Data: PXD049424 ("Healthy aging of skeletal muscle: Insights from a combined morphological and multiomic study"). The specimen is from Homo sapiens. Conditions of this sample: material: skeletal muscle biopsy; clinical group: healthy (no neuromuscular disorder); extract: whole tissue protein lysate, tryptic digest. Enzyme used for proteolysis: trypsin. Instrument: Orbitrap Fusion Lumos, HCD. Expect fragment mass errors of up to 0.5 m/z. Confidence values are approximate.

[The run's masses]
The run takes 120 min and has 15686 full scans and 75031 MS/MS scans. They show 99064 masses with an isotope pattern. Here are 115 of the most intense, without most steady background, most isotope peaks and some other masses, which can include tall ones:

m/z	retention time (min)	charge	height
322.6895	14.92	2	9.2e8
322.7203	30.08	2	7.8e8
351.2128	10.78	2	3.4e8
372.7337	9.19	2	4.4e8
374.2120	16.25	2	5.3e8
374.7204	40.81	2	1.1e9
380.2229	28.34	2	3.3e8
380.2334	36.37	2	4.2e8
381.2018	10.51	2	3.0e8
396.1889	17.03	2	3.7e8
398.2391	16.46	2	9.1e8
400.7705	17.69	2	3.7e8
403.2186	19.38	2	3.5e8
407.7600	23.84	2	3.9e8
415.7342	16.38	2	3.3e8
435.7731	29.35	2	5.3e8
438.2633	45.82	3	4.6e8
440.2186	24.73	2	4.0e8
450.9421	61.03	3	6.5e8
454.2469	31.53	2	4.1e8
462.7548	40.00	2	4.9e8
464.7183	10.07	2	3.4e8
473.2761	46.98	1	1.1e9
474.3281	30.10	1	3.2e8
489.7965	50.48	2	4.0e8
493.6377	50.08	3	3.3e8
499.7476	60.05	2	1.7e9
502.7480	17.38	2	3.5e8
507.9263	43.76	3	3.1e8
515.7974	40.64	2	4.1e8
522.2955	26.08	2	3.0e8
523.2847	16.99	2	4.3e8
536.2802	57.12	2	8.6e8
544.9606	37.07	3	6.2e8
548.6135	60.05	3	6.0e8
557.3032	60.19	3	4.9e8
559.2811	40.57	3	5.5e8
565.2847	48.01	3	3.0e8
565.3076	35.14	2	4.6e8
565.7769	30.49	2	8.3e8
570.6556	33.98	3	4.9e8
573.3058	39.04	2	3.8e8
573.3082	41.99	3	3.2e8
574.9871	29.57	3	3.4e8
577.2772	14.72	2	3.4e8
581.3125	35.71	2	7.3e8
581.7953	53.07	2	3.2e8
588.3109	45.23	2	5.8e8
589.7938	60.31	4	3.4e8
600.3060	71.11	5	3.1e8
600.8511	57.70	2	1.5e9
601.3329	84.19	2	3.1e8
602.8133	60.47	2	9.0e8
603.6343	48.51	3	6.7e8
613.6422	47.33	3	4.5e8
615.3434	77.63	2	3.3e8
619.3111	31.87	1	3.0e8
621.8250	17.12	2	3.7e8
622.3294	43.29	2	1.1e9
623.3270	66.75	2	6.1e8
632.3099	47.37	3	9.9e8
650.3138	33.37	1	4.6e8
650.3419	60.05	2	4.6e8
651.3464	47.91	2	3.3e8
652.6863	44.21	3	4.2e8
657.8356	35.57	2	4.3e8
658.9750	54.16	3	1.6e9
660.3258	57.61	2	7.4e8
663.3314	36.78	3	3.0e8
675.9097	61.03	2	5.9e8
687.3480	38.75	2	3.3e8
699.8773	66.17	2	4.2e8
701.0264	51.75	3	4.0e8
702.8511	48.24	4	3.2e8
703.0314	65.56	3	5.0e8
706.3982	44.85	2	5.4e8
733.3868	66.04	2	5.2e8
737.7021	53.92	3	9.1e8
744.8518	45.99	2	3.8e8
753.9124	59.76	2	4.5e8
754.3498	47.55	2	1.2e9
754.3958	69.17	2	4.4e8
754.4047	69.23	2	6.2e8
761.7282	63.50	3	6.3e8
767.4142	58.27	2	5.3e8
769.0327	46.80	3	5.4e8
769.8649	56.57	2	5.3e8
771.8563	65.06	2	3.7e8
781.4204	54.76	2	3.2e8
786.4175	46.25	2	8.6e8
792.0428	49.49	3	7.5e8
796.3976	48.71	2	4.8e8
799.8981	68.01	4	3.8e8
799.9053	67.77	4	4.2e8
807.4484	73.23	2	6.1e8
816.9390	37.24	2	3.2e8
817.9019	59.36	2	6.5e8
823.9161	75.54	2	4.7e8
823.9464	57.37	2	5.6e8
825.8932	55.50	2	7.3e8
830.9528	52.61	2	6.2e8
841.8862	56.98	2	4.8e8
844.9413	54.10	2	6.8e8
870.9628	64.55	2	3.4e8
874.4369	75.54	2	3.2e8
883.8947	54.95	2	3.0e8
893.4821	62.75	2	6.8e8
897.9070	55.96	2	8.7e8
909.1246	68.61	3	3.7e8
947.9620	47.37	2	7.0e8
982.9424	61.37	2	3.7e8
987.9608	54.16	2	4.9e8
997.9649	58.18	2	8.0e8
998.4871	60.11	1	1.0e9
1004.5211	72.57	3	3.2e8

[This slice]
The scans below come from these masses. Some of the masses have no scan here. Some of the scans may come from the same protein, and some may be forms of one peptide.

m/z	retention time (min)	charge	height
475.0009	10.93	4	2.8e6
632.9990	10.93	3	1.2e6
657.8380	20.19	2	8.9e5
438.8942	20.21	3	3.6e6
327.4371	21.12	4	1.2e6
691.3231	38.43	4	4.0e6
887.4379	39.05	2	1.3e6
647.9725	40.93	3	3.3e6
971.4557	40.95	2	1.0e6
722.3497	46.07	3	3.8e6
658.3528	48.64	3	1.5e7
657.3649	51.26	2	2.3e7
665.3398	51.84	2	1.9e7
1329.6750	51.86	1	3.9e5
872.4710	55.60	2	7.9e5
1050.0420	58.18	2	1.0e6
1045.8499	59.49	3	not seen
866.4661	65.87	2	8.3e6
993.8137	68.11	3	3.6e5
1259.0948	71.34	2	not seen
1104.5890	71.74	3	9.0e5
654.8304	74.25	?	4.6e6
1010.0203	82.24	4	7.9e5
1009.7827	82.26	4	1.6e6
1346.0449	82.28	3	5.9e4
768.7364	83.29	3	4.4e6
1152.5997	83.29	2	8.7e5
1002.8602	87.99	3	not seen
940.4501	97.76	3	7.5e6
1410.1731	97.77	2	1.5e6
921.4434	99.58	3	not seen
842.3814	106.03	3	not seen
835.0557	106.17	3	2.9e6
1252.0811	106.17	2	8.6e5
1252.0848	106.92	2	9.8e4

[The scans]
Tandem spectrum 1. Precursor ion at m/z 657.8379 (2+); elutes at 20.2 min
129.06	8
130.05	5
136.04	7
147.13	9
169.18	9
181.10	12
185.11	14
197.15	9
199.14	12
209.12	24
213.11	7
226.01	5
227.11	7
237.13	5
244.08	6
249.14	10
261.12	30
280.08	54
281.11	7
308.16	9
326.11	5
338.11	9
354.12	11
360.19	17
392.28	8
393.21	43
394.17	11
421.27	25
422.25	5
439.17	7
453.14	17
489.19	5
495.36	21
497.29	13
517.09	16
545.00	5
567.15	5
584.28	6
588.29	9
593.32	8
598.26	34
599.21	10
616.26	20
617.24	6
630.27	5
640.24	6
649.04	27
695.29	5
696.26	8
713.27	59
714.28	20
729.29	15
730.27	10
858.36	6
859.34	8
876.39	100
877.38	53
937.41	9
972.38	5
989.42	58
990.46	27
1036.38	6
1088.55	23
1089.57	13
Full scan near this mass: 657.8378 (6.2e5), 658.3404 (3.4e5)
Interpreted peaks: y1 147.13, y2 261.12, y3 360.19, y4 497.29, y5 598.26, y6 713.27, y7 876.39, y8 989.42, y8(2+) 495.36, y9 1088.55, y9(2+) 545.00, y10(2+) 593.32, b2 227.11, b3 326.11, b4 439.17, y1-H2O 129.06, y2-NH3 244.08, y6-H2O 695.29, y6-NH3 696.26, y7-H2O 858.36, y7-NH3 859.34, y8-NH3 972.38, b2-H2O 209.12, b3-H2O 308.16, b4-H2O 421.27, b5-H2O 584.28, b8-H2O 937.41, b9-H2O 1036.38, a2 199.14, parent-H2O(2+) 649.04, Y immonium 136.04, y5 isotope 599.21, y6 isotope 714.28, y7 isotope 877.38, y8 isotope 990.46, y9 isotope 1089.57
Candidate: EPVLYDTHVNK (confidence 99%)

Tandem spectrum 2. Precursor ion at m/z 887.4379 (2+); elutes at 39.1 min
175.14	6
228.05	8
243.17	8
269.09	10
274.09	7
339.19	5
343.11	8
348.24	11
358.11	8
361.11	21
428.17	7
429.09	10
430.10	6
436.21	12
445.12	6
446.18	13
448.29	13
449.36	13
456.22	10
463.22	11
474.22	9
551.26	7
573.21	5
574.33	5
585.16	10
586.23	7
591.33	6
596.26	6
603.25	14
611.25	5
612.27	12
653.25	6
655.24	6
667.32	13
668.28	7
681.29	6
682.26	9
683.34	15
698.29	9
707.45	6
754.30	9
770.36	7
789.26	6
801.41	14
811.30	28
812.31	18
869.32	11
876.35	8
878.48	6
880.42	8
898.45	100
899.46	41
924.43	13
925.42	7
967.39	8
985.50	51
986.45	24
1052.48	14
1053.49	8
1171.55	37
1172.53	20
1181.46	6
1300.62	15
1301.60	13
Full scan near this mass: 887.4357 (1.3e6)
Interpreted peaks: y4 348.24, y5 463.22, y6 591.33, y8 801.41, y9 898.45, y10 985.50, y11 1171.55, y12 1300.62, y13(2+) 707.45, b2 175.14, b4 361.11, b5 474.22, b6 603.25, b7 789.26, b8 876.35, y3-NH3 274.09, y5-H2O 445.12, y6-H2O 573.21, y9-H2O 880.42, y10-H2O 967.39, y13-H2O(2+) 698.29, b3-H2O 228.05, b4-H2O 343.11, b5-H2O 456.22, b6-H2O 585.16, b10-H2O 1052.48, a5 or y5-NH3 446.18, parent-H2O(2+) 878.48, y9 isotope 899.46, y10 isotope 986.45, b10-H2O isotope 1053.49, y11 isotope 1172.53, y12 isotope 1301.60
Candidate: SSADLEWSPPLKDGGSK (confidence 99%)

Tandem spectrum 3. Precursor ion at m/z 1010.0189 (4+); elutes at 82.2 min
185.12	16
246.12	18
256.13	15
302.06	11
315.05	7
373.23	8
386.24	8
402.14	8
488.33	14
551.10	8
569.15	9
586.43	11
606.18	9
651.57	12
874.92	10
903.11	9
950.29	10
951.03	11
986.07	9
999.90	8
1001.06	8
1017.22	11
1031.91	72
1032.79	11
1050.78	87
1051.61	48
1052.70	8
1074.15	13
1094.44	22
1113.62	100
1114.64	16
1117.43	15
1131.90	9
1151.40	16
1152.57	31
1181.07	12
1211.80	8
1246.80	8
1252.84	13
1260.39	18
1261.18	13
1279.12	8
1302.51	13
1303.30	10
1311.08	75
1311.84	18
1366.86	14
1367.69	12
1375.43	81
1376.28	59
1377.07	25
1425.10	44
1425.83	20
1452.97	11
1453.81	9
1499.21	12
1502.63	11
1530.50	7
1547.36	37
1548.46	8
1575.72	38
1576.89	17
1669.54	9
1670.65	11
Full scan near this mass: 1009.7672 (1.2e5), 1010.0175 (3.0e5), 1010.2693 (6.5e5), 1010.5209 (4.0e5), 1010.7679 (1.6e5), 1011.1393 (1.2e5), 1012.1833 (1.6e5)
Interpreted peaks: y2 246.12, y4 488.33, y19(2+) 1117.43, y20(2+) 1152.57, y23(2+) 1311.08, y24(2+) 1375.43, y25(2+) 1425.10, y26(2+) 1499.21, y27(2+) 1547.36, y27(3+) 1031.91, y28(2+) 1575.72, y30(3+) 1113.62, y31(3+) 1151.40, b2 185.12, b3 256.13, b18(2+) 903.11, y24-H2O(2+) 1366.86, b28-H2O(2+) 1452.97
Candidate: IAAENSIGMGPFVETSEALVIREPITVPER(+0.98)PEDLEVK (confidence 25%) / something unlisted (confidence 75%)

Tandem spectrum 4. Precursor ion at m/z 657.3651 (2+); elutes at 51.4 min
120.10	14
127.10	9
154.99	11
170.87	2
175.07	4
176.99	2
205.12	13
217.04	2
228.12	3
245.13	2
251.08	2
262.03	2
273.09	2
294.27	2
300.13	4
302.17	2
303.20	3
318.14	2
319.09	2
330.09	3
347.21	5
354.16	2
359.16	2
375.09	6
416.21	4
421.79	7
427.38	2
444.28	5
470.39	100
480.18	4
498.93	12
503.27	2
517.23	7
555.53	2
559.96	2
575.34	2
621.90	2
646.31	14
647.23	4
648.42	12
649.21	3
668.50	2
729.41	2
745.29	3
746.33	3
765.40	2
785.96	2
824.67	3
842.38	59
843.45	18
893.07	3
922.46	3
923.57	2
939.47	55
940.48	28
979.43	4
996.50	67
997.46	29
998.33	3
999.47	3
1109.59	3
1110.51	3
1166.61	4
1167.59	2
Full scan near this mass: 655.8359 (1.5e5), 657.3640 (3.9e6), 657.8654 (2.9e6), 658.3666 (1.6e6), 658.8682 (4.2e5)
Interpreted peaks: y1 175.07, y2 303.20, y3 416.21, y4 517.23, y5 646.31, y6 745.29, y7 842.38, y7(2+) 421.79, y8 939.47, y8(2+) 470.39, y9 996.50, y9(2+) 498.93, y10 1109.59, y11 1166.61, b2 205.12, b3 318.14, b4 375.09, y8-NH3 922.46, y9-NH3 979.43, b3-H2O 300.13, a4 347.21, a5 444.28, parent-H2O(2+) 648.42, y5 isotope 647.23, y7 isotope 843.45, y8 isotope 940.48, y9 isotope 997.46, y11 isotope 1167.59
Candidate: FGIGPPVETIQR (confidence 99%)

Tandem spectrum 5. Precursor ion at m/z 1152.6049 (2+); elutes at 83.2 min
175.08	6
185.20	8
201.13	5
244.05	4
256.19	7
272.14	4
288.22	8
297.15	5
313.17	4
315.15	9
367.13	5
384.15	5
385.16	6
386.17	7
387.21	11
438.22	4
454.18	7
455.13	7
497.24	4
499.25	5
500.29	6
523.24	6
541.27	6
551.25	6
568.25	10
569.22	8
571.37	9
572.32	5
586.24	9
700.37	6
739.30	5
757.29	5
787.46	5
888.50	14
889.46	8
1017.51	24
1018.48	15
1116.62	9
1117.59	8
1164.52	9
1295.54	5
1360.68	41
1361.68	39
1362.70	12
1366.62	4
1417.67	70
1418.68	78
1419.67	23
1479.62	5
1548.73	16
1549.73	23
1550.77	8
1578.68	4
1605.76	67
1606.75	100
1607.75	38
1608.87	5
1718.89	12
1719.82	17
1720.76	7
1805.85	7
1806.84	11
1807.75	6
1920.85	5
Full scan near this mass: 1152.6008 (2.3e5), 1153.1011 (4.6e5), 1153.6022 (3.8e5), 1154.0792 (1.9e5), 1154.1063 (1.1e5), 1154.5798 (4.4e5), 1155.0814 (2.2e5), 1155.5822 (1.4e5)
Interpreted peaks: y1 175.08, y2 288.22, y3 387.21, y4 500.29, y5 571.37, y6 700.37, y7 787.46, y8 888.50, y9 1017.51, y10 1116.62, y12 1360.68, y13 1417.67, y14 1548.73, y15 1605.76, y16 1718.89, y17 1805.85, b2 185.20, b3 256.19, b4 385.16, b5 499.25, b6 586.24, b4-H2O 367.13, b6-H2O 568.25, b8-NH3 739.30, y8 isotope 889.46, y9 isotope 1018.48, y10 isotope 1117.59, y12 isotope 1361.68
Candidate: IAAENSIGMGPFVETSEALVIR (confidence 99%)

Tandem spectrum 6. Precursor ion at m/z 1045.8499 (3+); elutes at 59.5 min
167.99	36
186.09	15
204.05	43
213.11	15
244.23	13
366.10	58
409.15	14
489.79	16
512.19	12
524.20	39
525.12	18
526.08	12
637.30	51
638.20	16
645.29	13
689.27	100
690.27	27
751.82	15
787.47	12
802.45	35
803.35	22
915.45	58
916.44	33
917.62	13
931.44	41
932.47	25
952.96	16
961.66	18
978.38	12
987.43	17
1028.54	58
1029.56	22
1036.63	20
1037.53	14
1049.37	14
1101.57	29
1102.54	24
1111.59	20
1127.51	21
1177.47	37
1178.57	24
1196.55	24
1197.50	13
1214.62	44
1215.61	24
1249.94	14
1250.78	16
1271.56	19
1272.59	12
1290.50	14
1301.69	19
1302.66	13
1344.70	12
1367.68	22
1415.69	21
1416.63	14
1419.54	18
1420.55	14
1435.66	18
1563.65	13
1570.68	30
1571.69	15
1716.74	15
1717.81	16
Interpreted peaks: y5 689.27, y6 802.45, y7 915.45, y8 1028.54, y9 1127.51, y10 1214.62, y11 1301.69, y12 1415.69, y15 1716.74, y22(2+) 1249.94, b4 409.15, b5 524.20, b6 637.30, b9 978.38, b9(2+) 489.79, b10 1049.37, b11 1177.47, b12 1290.50, b13 1419.54, b18(2+) 961.66, y10-H2O 1196.55, b14-H2O(2+) 751.82, b15-H2O(2+) 787.47, b5 isotope 525.12, b6 isotope 638.20, y5 isotope 690.27, y6 isotope 803.35, y7 isotope 916.44, y8 isotope 1029.56, b11 isotope 1178.57, y10-H2O isotope 1197.50, y10 isotope 1215.61, y11 isotope 1302.66, y12 isotope 1416.63, b13 isotope 1420.55, y15 isotope 1717.81
Candidate: DGVHDIPEDAQLETAENSSVIIIPEC(+57.02)KR (confidence 99%)

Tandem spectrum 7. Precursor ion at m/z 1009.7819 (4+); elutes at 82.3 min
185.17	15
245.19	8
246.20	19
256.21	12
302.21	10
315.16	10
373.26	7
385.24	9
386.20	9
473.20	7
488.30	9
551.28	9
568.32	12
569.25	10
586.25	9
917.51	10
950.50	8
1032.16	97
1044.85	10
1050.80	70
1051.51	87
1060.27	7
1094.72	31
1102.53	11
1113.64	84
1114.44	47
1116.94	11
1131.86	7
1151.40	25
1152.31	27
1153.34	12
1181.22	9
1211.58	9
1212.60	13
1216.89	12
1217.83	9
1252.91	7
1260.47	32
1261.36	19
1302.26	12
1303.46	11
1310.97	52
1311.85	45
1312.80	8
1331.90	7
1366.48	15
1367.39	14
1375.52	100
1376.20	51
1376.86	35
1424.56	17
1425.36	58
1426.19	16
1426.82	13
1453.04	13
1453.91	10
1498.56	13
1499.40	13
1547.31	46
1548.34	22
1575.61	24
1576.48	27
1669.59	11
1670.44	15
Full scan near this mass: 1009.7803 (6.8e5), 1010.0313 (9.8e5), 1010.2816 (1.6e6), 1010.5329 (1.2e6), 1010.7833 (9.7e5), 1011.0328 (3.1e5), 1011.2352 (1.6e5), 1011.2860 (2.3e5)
Compared with scan 5, this peptide measures about 1731.90 Da heavier. Shared peaks include that scan's b2, b3, b4 and b6.
Interpreted peaks: y2 246.20, y4 488.30, y5(2+) 302.21, y10 1211.58, y18(2+) 1060.27, y19(2+) 1116.94, y20(2+) 1152.31, y21(2+) 1216.89, y22(2+) 1260.47, y23(2+) 1310.97, y24(2+) 1375.52, y24(3+) 917.51, y26(2+) 1498.56, y27(2+) 1547.31, y28(2+) 1575.61, y28(3+) 1050.80, y29(3+) 1094.72, y30(2+) 1669.59, y30(3+) 1113.64, b2 185.17, b3 256.21, b4 385.24, b6 586.25, b10(2+) 473.20, b31(3+) 1102.53, y24-H2O(2+) 1366.48, b6-H2O 568.32, b28-H2O(2+) 1453.04, y25(3+) or b19-H2O(2+) 950.50
Candidate: IAAENSIGMGPFVETSEALVIREPITVPERPEDLEVK (confidence 99%)

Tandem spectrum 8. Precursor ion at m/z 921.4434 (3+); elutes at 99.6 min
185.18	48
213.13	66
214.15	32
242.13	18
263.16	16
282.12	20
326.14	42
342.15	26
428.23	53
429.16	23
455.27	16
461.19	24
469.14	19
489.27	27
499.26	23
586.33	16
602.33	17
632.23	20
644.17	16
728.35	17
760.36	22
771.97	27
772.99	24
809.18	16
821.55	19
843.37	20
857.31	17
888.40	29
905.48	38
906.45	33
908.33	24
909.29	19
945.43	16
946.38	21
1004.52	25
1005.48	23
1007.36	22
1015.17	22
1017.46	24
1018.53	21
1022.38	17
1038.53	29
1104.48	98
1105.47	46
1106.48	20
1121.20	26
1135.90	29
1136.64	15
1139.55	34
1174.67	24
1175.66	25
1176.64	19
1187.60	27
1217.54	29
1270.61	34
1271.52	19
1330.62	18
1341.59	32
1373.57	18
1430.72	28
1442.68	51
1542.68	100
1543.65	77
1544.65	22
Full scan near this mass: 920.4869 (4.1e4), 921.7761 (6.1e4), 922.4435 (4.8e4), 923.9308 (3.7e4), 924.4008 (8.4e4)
Interpreted peaks: y3 469.14, y4 632.23, y5 760.36, y6 888.40, y7 1017.46, y8 1104.48, y9 1217.54, y10 1330.62, y12 1542.68, y12(2+) 771.97, y13(2+) 821.55, b6 586.33, b10 1022.38, b9-H2O 857.31, y8 isotope 1105.47, y12 isotope 1543.65
Candidate: VNPDCGSTTFVVPDLLSEQQYFFR (confidence 99%)

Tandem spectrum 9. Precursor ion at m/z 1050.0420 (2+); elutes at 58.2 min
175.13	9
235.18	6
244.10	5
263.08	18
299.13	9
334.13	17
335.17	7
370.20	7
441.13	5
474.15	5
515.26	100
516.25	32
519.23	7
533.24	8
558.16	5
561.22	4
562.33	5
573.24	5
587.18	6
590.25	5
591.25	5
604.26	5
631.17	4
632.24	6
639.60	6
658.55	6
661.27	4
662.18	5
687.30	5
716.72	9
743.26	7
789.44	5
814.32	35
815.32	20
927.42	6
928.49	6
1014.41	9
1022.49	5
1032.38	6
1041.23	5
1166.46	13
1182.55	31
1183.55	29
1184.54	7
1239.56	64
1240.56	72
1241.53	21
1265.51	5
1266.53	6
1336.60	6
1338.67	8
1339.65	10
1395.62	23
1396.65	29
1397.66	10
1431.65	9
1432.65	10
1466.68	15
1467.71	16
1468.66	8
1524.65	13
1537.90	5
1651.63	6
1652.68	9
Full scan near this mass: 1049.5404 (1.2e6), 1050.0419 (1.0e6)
Interpreted peaks: y1 175.13, y5 515.26, y8 814.32, y9 927.42, y12 1182.55, y13 1239.56, y14 1338.67, y15 1395.62, y16 1466.68, y18 1652.68, b2 263.08, b3 334.13, b5 562.33, b7-NH3 687.30, b8-H2O 743.26, a2 235.18, y10 or b11 1014.41, y5 isotope 516.25, y8 isotope 815.32, y12 isotope 1183.55, y16 isotope 1467.71
Candidate: VYAIN(+0.98)AAGVGPASLPSDPATAR (confidence 80%) / something unlisted (confidence 20%)

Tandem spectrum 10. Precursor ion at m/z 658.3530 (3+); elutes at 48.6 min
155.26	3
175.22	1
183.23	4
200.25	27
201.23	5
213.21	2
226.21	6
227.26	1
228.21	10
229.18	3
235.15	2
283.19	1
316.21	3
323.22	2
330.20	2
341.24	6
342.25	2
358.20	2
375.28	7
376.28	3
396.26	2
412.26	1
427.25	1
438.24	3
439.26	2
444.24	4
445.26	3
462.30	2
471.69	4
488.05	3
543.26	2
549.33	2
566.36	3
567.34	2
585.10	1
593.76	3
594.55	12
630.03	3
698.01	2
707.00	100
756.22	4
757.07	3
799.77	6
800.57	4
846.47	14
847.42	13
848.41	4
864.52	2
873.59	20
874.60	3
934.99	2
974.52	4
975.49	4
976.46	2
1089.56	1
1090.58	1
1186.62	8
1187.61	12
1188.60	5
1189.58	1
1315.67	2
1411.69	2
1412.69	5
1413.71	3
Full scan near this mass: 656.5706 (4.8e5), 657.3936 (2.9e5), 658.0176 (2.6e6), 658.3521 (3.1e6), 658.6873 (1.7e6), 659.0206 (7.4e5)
Interpreted peaks: none made
Candidate: not identified

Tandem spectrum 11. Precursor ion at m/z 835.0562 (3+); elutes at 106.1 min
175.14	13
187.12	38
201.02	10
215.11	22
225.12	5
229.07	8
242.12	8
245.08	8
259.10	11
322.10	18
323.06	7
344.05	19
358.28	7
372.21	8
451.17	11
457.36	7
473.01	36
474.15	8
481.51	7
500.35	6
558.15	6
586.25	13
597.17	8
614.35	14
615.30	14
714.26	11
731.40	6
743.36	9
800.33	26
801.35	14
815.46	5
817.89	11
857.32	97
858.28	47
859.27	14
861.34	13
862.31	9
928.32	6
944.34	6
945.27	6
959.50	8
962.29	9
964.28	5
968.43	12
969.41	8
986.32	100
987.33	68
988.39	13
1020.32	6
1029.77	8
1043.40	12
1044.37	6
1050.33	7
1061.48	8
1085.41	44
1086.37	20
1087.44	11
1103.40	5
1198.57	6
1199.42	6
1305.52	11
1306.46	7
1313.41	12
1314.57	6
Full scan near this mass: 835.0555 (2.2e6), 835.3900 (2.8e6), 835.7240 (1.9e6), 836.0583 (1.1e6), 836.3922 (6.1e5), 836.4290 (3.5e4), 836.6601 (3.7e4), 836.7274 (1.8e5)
Interpreted peaks: y1 175.14, y2 322.10, y3 451.17, y4 614.35, y5 743.36, y5(2+) 372.21, y6 800.33, y7 857.32, y8 986.32, y9 1085.41, y10 1198.57, y11 1313.41, y16(2+) 959.50, b2 215.11, b3 344.05, b4 473.01, b5 586.25, b6 714.26, b7 861.34, b8 962.29, b9 1061.48, b11 1305.52, y4-NH3 597.17, y8-H2O 968.43, b8-H2O 944.34, b9-H2O 1043.40, a2 187.12, b4 isotope 474.15, y6 isotope 801.35, y7 isotope 858.28, b7 isotope 862.31, y8-H2O isotope 969.41, y8 isotope 987.33, y9 isotope 1086.37, b11 isotope 1306.46, y11 isotope 1314.57
Candidate: DVEELQFTVEDLVEGGEYEFR (confidence 99%)

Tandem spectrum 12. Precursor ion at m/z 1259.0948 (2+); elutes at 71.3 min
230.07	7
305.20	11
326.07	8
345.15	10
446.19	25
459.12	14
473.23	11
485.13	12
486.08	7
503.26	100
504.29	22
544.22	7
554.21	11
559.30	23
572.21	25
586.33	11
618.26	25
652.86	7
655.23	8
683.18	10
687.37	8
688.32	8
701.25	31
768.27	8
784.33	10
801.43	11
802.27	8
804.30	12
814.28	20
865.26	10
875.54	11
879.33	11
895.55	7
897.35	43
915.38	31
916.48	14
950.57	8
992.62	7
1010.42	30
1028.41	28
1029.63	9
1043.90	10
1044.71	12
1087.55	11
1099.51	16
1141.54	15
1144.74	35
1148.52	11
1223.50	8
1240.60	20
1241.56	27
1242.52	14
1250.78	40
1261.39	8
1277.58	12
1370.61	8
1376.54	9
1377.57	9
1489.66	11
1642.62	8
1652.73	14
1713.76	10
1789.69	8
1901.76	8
Interpreted peaks: y3 305.20, y5 503.26, y6 618.26, y7 804.30, y8 875.54, y10 1148.52, y11 1277.58, y12 1376.54, y13 1489.66, y14 1652.73, y15 1789.69, y15(2+) 895.55, y18(2+) 1043.90, y19(2+) 1087.55, y21(2+) 1144.74, b2 230.07, b9 865.26, b10 1028.41, b11 1141.54, b12 1240.60, b15 1642.62, b16 1713.76, b17(2+) 950.57, b4-H2O 326.07, b10-H2O 1010.42, b12-NH3 1223.50, y5 isotope 504.29, y12 isotope 1377.57
Candidate: NDGGSPVTHYIVEC(+57.02)LAWDPTGTK (confidence 99%)

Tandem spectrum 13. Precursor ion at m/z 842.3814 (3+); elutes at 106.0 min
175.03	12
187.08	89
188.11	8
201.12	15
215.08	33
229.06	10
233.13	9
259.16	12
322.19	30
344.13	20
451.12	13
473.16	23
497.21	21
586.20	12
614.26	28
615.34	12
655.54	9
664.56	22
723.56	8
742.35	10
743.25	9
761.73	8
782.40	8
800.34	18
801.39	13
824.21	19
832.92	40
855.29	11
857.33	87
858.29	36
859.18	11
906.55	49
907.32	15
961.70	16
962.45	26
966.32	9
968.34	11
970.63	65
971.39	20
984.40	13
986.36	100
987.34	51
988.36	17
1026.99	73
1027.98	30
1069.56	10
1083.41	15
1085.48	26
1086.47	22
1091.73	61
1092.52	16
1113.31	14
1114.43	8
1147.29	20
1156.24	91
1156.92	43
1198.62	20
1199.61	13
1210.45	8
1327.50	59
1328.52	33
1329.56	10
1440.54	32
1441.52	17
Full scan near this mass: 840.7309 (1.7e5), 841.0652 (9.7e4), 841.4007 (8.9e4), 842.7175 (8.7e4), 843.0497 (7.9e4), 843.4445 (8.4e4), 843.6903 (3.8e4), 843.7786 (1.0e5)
Relative to scan 11, this peptide measures about 21.98 Da heavier. The peaks in common include scan 11's y2, y3, y4, y6, y7, y8, y9 and y10. Moved by the same mass, divided by the ion's charge: that scan's b11 to 1327.50, y16(2+) to 970.63.
Interpreted peaks: y1 175.03, y2 322.19, y3 451.12, y4 614.26, y6 800.34, y7 857.33, y8 986.36, y9 1085.48, y10 1198.62, y14(2+) 832.92, y15(2+) 906.55, y16(2+) 970.63, y17(2+) 1026.99, y18(2+) 1091.73, y19(2+) 1156.24, b2 215.08, b3 344.13, b4 473.16, b5 586.20, b8 962.45, b11 1327.50, b11(2+) 664.56, b12 1440.54, y8-H2O 968.34, a2 187.08, y13(2+) or y6-H2O 782.40, y4 isotope 615.34, y7 isotope 858.29, y8 isotope 987.34, y9 isotope 1086.47, y10 isotope 1199.61, b11 isotope 1328.52, b12 isotope 1441.52
Candidate: DVEELQFTVEDLVEGGEYEFR + a sodium ion in place of a proton (+21.982 Da) (site open) (confidence 90%)

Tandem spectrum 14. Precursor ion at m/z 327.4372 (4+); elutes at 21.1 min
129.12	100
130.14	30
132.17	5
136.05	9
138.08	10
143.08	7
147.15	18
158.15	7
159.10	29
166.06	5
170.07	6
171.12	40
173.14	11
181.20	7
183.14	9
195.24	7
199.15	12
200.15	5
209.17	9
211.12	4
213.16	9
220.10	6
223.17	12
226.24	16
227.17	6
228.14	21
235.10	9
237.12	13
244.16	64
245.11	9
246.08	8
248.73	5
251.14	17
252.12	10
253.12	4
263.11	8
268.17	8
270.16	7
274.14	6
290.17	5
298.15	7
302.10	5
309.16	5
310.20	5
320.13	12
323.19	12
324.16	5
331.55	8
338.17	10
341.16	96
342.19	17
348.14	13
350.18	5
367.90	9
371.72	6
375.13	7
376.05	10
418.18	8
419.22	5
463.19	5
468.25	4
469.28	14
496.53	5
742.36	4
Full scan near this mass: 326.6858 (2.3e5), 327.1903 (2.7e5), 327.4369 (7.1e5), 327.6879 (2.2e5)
Interpreted peaks: y1 147.15, y2 244.16, y3 341.16, y3(2+) 171.12, y4 469.28, y4(2+) 235.10, y6 742.36, y6(2+) 371.72, y1-H2O 129.12, b2-NH3 199.15, b3-NH3 298.15, W immonium 159.10
Candidate: NTVHLSWKPPK (confidence 99%)

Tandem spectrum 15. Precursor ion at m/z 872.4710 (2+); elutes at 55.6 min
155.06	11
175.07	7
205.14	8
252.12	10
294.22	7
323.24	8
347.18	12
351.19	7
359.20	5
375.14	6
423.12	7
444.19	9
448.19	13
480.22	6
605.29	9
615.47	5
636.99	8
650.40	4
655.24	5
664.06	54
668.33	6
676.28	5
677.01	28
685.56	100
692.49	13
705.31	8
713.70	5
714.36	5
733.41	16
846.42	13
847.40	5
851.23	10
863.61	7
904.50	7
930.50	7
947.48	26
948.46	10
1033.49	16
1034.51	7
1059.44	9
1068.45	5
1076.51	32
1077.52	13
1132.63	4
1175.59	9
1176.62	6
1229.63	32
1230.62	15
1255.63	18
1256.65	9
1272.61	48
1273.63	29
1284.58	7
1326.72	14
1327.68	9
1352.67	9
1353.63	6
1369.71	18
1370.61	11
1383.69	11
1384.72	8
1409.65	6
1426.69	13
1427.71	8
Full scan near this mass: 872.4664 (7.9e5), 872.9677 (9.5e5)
Relative to scan 4, this peptide measures about 430.21 Da heavier. The peaks in common include scan 4's b2, b4 and y1. Shifted by that mass: that scan's y2 to 733.41 (y6 here), y3 to 846.42 (y7 here), y4 to 947.48 (y8 here), y5 to 1076.51 (y9 here), y6 to 1175.59 (y10 here).
Interpreted peaks: y1 175.07, y3 347.18, y4 448.19, y5 605.29, y6 733.41, y7 846.42, y8 947.48, y9 1076.51, y10 1175.59, y11 1272.61, y11(2+) 636.99, y12 1369.71, y12(2+) 685.56, y13 1426.69, y13(2+) 714.36, b2 205.14, b4 375.14, b7 668.33, y8-NH3 930.50, y9-NH3 1059.44, y11-NH3 1255.63, y12-NH3 1352.67, y12-H2O(2+) 676.28, y13-NH3 1409.65, b7-H2O 650.40, a5 444.19, parent-H2O(2+) 863.61, y7 isotope 847.40, y8 isotope 948.46, y9 isotope 1077.52, y10 isotope 1176.62, y11-NH3 isotope 1256.65, y11 isotope 1273.63, y12-NH3 isotope 1353.63, y12 isotope 1370.61, y13 isotope 1427.71
Candidate: FGIGPPVETIQR(+0.98)TTAR (confidence 90%)

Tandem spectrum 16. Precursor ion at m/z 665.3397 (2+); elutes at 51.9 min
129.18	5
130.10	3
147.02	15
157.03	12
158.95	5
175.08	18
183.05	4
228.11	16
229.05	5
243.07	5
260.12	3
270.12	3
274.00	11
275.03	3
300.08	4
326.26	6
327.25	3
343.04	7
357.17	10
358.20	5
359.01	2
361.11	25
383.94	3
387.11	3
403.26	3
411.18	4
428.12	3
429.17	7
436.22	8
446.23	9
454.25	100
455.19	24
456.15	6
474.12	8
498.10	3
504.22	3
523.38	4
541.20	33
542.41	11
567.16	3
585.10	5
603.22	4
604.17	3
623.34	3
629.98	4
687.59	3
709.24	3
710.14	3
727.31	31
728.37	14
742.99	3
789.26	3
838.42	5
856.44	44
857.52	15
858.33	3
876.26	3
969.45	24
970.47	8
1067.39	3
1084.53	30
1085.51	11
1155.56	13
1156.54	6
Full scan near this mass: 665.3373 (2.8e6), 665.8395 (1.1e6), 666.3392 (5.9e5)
Against scan 2, the neutral mass is about 444.20 Da lighter. Recurring here: scan 2's b2, b4, b5, b6, b7 and b8. Shifted by that mass: that scan's y8 to 357.17 (y3 here), y9 to 454.25 (y4 here), y10 to 541.20 (y5 here), y11 to 727.31 (y6 here), y12 to 856.44 (y7 here).
Interpreted peaks: y2 260.12, y3 357.17, y4 454.25, y5 541.20, y6 727.31, y7 856.44, y8 969.45, y9 1084.53, y10 1155.56, b2 175.08, b4 361.11, b5 474.12, b6 603.22, b7 789.26, b8 876.26, y2-NH3 243.07, y4-H2O 436.22, y7-H2O 838.42, y9-NH3 1067.39, b2-H2O 157.03, b3-H2O 228.11, b4-H2O 343.04, b6-H2O 585.10, a5 446.23, y1 or a2 147.02, W immonium 158.95, y4 isotope 455.19, y6 isotope 728.37, y7 isotope 857.52, y8 isotope 970.47, y9 isotope 1085.51, y10 isotope 1156.54
Candidate: SSADLEWSPPLK (confidence 99%)

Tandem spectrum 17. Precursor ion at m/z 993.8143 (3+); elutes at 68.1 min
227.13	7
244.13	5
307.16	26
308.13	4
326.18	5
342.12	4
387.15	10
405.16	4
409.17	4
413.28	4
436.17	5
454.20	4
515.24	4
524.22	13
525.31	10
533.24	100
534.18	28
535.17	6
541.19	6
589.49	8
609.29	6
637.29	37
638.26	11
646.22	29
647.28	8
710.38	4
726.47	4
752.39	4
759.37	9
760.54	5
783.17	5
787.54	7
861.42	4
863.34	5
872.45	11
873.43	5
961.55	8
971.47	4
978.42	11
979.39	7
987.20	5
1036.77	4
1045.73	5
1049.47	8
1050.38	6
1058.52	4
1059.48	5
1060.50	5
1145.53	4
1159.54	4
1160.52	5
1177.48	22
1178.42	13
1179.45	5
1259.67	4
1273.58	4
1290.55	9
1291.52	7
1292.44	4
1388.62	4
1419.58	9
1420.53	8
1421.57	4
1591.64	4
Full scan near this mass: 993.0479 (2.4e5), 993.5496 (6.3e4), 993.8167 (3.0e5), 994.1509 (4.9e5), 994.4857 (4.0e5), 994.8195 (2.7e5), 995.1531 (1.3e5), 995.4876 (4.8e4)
Against scan 6, this peptide measures about 156.11 Da lighter. The peaks in common include scan 6's b5, b6, b9, b10, b11, b12, b13 and b18(2+). Moved by the same mass: that scan's y5 to 533.24 (y4 here), y6 to 646.22 (y5 here), y7 to 759.37 (y6 here), y8 to 872.45 (y7 here), y9 to 971.47 (y8 here).
Interpreted peaks: y2 307.16, y3 436.17, y4 533.24, y5 646.22, y6 759.37, y7 872.45, y8 971.47, y9 1058.52, y10 1145.53, y11 1259.67, y12 1388.62, y19(2+) 1059.48, b4 409.17, b5 524.22, b6 637.29, b8 863.34, b9 978.42, b10 1049.47, b11 1177.48, b11(2+) 589.49, b12 1290.55, b13 1419.58, b13(2+) 710.38, b15 1591.64, b18(2+) 961.55, y4-H2O 515.24, b11-NH3 1160.52, b12-NH3 1273.58, a3 244.13, a6 609.29, y4 isotope 534.18, b6 isotope 638.26, y5 isotope 647.28, y6 isotope 760.54, y7 isotope 873.43, b9 isotope 979.39, b10 isotope 1050.38, b11 isotope 1178.42, b12 isotope 1291.52, b13 isotope 1420.53
Candidate: DGVHDIPEDAQLETAENSSVIIIPEC(+57.02)K (confidence 99%)

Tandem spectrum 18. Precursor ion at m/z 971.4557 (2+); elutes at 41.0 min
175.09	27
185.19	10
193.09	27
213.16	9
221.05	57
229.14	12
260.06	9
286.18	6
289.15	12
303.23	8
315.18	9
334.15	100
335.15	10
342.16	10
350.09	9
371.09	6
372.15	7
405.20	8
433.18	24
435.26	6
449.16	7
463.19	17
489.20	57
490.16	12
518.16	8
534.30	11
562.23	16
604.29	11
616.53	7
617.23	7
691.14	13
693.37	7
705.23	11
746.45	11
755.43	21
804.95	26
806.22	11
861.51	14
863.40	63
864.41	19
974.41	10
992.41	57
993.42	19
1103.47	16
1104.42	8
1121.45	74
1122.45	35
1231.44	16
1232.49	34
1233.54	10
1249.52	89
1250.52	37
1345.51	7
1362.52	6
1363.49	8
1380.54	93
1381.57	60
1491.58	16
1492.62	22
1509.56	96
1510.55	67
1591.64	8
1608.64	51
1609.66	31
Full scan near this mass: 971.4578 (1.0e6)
Interpreted peaks: y1 175.09, y2 303.23, y3 489.20, y4 604.29, y5 705.23, y6 806.22, y7 863.40, y8 992.41, y9 1121.45, y10 1249.52, y11 1380.54, y12 1509.56, y12(2+) 755.43, y13 1608.64, y13(2+) 804.95, y14(2+) 861.51, b2 221.05, b3 334.15, b4 433.18, b5 562.23, b6 693.37, y2-NH3 286.18, y8-H2O 974.41, y9-H2O 1103.47, y10-H2O 1231.44, y10-NH3 1232.49, y11-H2O 1362.52, y11-NH3 1363.49, y12-H2O 1491.58, y12-NH3 1492.62, y12-H2O(2+) 746.45, y13-NH3 1591.64, a2 193.09, a4 405.20, a5 534.30, y3 isotope 490.16, y7 isotope 864.41, y8 isotope 993.42, y9 isotope 1122.45, y10-NH3 isotope 1233.54, y10 isotope 1250.52, y11 isotope 1381.57, y12 isotope 1510.55, y13 isotope 1609.66
Candidate: GYIVEMQEEGTTDWKR (confidence 99%)

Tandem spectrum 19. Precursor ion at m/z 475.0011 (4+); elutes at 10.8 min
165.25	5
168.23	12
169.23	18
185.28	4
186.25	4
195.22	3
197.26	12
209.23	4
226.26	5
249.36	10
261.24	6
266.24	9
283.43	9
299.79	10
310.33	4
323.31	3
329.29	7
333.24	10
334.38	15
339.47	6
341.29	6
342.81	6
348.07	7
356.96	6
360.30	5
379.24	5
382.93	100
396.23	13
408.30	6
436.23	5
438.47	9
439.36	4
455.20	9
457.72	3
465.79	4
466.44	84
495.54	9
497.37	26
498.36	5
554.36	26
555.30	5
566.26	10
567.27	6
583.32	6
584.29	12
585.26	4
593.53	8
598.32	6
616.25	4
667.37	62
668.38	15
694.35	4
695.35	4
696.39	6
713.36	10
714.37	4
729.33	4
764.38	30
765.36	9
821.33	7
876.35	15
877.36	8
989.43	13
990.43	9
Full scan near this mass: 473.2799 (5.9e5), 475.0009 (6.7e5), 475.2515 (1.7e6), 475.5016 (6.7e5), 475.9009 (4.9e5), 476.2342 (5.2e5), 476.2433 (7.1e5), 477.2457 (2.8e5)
Relative to scan 1, the neutral mass is about 582.31 Da heavier. The peaks in common include scan 1's y3, y4, y5, y6, y7, y8, y8(2+) and y10(2+).
Interpreted peaks: y2 261.24, y3 360.30, y4 497.37, y4(2+) 249.36, y5 598.32, y5(2+) 299.79, y6 713.36, y7 876.35, y8 989.43, y8(2+) 495.54, y10(2+) 593.53, b2 226.26, b4 455.20, b5 583.32, y6-NH3 696.39, b5-NH3 566.26, b6-H2O 694.35, y4 isotope 498.36, y6 isotope 714.37, y7 isotope 877.36, y8 isotope 990.43
Candidate: KPDNKEPVLYDTHVNK (confidence 99%)

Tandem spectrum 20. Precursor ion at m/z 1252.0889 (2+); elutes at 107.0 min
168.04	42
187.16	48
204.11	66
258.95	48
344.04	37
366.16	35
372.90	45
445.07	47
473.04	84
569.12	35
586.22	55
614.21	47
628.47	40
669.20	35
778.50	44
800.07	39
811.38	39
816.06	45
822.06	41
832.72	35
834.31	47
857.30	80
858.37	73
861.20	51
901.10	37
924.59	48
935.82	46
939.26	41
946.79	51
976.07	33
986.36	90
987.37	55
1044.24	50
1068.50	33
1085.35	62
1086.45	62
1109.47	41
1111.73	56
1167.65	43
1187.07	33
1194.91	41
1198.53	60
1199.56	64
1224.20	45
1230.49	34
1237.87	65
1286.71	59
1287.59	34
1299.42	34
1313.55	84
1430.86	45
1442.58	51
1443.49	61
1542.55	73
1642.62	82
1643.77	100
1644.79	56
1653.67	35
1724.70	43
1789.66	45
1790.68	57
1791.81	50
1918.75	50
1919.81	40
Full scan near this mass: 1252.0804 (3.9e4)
The same neutral mass as scan 11, at another charge. The peaks in common include that scan's b5, b7, y4, y7, y8, y9, y10 and y11.
Interpreted peaks: y4 614.21, y7 857.30, y8 986.36, y9 1085.35, y10 1198.53, y11 1313.55, y12 1442.58, y14 1642.62, y14(2+) 822.06, y15 1789.66, b3 344.04, b4 473.04, b5 586.22, b7 861.20, a2 187.16, y8 isotope 987.37, y14 isotope 1643.77, y15 isotope 1790.68
Candidate: DVEELQFTVEDLVEGGEYEFR (confidence 90%)

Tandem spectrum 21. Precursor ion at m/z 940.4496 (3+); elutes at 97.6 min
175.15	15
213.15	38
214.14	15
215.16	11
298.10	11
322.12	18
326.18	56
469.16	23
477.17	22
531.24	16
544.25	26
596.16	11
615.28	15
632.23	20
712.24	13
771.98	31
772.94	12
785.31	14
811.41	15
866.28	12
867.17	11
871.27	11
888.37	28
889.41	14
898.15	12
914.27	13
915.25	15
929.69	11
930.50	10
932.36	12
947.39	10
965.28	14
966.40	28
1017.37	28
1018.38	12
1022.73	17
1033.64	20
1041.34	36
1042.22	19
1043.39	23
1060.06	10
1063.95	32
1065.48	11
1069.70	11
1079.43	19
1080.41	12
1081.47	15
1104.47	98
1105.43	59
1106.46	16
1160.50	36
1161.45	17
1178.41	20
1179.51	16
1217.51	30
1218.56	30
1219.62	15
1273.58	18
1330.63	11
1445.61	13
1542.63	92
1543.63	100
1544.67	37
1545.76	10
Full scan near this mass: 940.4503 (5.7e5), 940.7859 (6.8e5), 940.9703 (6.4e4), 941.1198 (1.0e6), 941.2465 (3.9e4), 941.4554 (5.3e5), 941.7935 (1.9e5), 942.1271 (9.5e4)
Relative to scan 8, this peptide measures about 57.02 Da heavier. Shared peaks include that scan's y4, y6, y7, y8, y9, y10, y12 and y12(2+). Shifted by that mass: scan 8's b10 to 1079.43.
Interpreted peaks: y1 175.15, y2 322.12, y3 469.16, y4 632.23, y6 888.37, y7 1017.37, y8 1104.47, y9 1217.51, y10 1330.63, y11 1445.61, y12 1542.63, y12(2+) 771.98, b9 932.36, b10 1079.43, b11 1178.41, b18(2+) 966.40, b7-H2O 712.24, b9-H2O 914.27, b9-NH3 915.25, b11-H2O 1160.50, y14(2+) or y6-NH3 871.27, y6 isotope 889.41, y7 isotope 1018.38, b10 isotope 1080.41, y8 isotope 1105.43, b11 isotope 1179.51, y12 isotope 1543.63
Candidate: VNPDC(+57.02)GSTTFVVPDLLSEQQYFFR (confidence 99%)

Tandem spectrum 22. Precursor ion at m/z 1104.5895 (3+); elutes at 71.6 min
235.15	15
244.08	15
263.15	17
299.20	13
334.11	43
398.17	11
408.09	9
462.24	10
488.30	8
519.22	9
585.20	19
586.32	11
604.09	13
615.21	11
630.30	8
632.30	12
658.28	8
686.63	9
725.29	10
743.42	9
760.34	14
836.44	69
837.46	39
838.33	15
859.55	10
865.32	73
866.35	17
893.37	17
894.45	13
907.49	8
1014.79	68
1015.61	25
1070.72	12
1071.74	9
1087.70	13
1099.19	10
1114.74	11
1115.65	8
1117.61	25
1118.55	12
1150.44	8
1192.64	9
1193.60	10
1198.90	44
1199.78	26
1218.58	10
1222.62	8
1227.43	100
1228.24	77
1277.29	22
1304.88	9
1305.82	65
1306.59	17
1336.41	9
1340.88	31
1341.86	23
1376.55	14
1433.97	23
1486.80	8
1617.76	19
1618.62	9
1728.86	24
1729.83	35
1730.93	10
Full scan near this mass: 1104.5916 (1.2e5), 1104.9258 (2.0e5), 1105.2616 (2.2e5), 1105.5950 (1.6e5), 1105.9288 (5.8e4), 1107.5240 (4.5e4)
Interpreted peaks: y2 244.08, y4 488.30, y5 585.20, y8 836.44, y9 907.49, y11 1117.61, y17 1728.86, y17(2+) 865.32, y20(2+) 1014.79, y22(2+) 1114.74, y23(2+) 1150.44, y24(2+) 1198.90, y25(2+) 1227.43, y28(2+) 1340.88, y29(2+) 1376.55, b2 263.15, b3 334.11, b6 632.30, b8 760.34, b9 859.55, a2 235.15, b6-NH3 or y18(3+) 615.21, b8-NH3 or y22(3+) 743.42, y8 isotope 837.46, y11 isotope 1118.55
Candidate: VYAINAAGVGPASLPSDPATARDPIAPPGPPFPK (confidence 99%)

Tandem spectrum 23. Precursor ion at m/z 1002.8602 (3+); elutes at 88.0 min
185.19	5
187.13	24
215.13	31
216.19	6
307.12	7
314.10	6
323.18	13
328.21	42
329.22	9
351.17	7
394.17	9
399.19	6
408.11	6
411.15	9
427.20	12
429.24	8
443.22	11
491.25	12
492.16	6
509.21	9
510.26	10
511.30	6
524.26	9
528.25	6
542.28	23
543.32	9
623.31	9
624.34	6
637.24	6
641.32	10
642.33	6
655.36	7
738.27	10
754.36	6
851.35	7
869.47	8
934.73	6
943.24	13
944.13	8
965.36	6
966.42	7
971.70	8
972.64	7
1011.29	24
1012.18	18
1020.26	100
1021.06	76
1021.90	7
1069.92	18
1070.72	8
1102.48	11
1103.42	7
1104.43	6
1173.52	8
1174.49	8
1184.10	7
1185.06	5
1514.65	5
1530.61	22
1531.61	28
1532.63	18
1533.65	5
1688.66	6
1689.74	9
Interpreted peaks: y2 307.12, y3 394.17, y5 637.24, y6 738.27, y7 851.35, y8 965.36, y9 1102.48, y10 1173.52, y13 1530.61, y15 1688.66, y17(2+) 943.24, y18(2+) 971.70, y19(2+) 1020.26, b2 215.13, b3 328.21, b4 427.20, b5 542.28, b6 641.32, b7 754.36, b8 869.47, y22-H2O(2+) 1174.49, b5-H2O 524.26, b6-H2O 623.31, a2 187.13, b5 isotope 543.32, y9 isotope 1103.42
Candidate: TIIVDVLDVPGPVGTPFLAHNLTNESC(+57.02)K (confidence 99%)

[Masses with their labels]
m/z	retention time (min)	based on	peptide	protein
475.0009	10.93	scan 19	KPDNKEPVLYDTHVNK	TTN
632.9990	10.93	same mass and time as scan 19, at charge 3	KPDNKEPVLYDTHVNK	TTN
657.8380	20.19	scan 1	EPVLYDTHVNK	TTN
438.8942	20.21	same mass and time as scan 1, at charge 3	EPVLYDTHVNK	TTN
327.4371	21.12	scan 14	NTVHLSWKPPK	TTN
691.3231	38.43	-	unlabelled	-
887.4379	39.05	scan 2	SSADLEWSPPLKDGGSK	TTN
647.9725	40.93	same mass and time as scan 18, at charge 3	GYIVEMQEEGTTDWKR	TTN
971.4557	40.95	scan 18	GYIVEMQEEGTTDWKR	TTN
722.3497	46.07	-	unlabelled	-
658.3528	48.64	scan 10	unlabelled	-
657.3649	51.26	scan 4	FGIGPPVETIQR	TTN
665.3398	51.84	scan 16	SSADLEWSPPLK	TTN
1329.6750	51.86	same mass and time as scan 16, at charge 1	SSADLEWSPPLK	TTN
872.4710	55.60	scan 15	FGIGPPVETIQR(+0.98)TTAR	TTN
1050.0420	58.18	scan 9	VYAIN(+0.98)AAGVGPASLPSDPATAR (uncertain)	TTN, if the peptide is right
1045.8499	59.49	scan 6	DGVHDIPEDAQLETAENSSVIIIPEC(+57.02)KR	TTN
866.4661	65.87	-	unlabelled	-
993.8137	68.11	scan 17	DGVHDIPEDAQLETAENSSVIIIPEC(+57.02)K	TTN
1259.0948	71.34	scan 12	NDGGSPVTHYIVEC(+57.02)LAWDPTGTK	TTN
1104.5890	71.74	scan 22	VYAINAAGVGPASLPSDPATARDPIAPPGPPFPK	TTN
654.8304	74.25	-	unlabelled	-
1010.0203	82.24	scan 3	IAAENSIGMGPFVETSEALVIREPITVPER(+0.98)PEDLEVK (only a guess)	TTN, if the peptide is right
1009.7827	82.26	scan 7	IAAENSIGMGPFVETSEALVIREPITVPERPEDLEVK	TTN
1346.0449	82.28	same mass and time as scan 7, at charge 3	IAAENSIGMGPFVETSEALVIREPITVPERPEDLEVK	TTN
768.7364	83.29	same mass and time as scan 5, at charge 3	IAAENSIGMGPFVETSEALVIR	TTN
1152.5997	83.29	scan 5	IAAENSIGMGPFVETSEALVIR	TTN
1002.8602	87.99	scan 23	TIIVDVLDVPGPVGTPFLAHNLTNESC(+57.02)K	TTN
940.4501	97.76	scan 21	VNPDC(+57.02)GSTTFVVPDLLSEQQYFFR	TTN
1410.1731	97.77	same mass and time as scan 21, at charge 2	VNPDC(+57.02)GSTTFVVPDLLSEQQYFFR	TTN
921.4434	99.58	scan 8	VNPDCGSTTFVVPDLLSEQQYFFR	TTN
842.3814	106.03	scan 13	DVEELQFTVEDLVEGGEYEFR, carrying a sodium ion in place of a proton (+21.982 Da) at an undetermined site	TTN
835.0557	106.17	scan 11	DVEELQFTVEDLVEGGEYEFR	TTN
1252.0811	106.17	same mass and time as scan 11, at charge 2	DVEELQFTVEDLVEGGEYEFR	TTN
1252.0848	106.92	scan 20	DVEELQFTVEDLVEGGEYEFR	TTN

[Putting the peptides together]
- Scans 1, 2, 4, 5, 6, 7, 8, 11, 12, 13, 14, 15, 16, 17, 18, 19, 20, 21, 22 and 23: 17 peptides of Titin (TTN, Q8WZ42). These scans cover residues 16665-16680, 16783-16810, 16888-16911, 16918-16933, 16953-16986, 16997-17017, 17084-17099, 17322-17355, 17362-17378, 17534-17561 and 17617-17653 of its 34350 residues. Scans 3 and 9 may belong here too.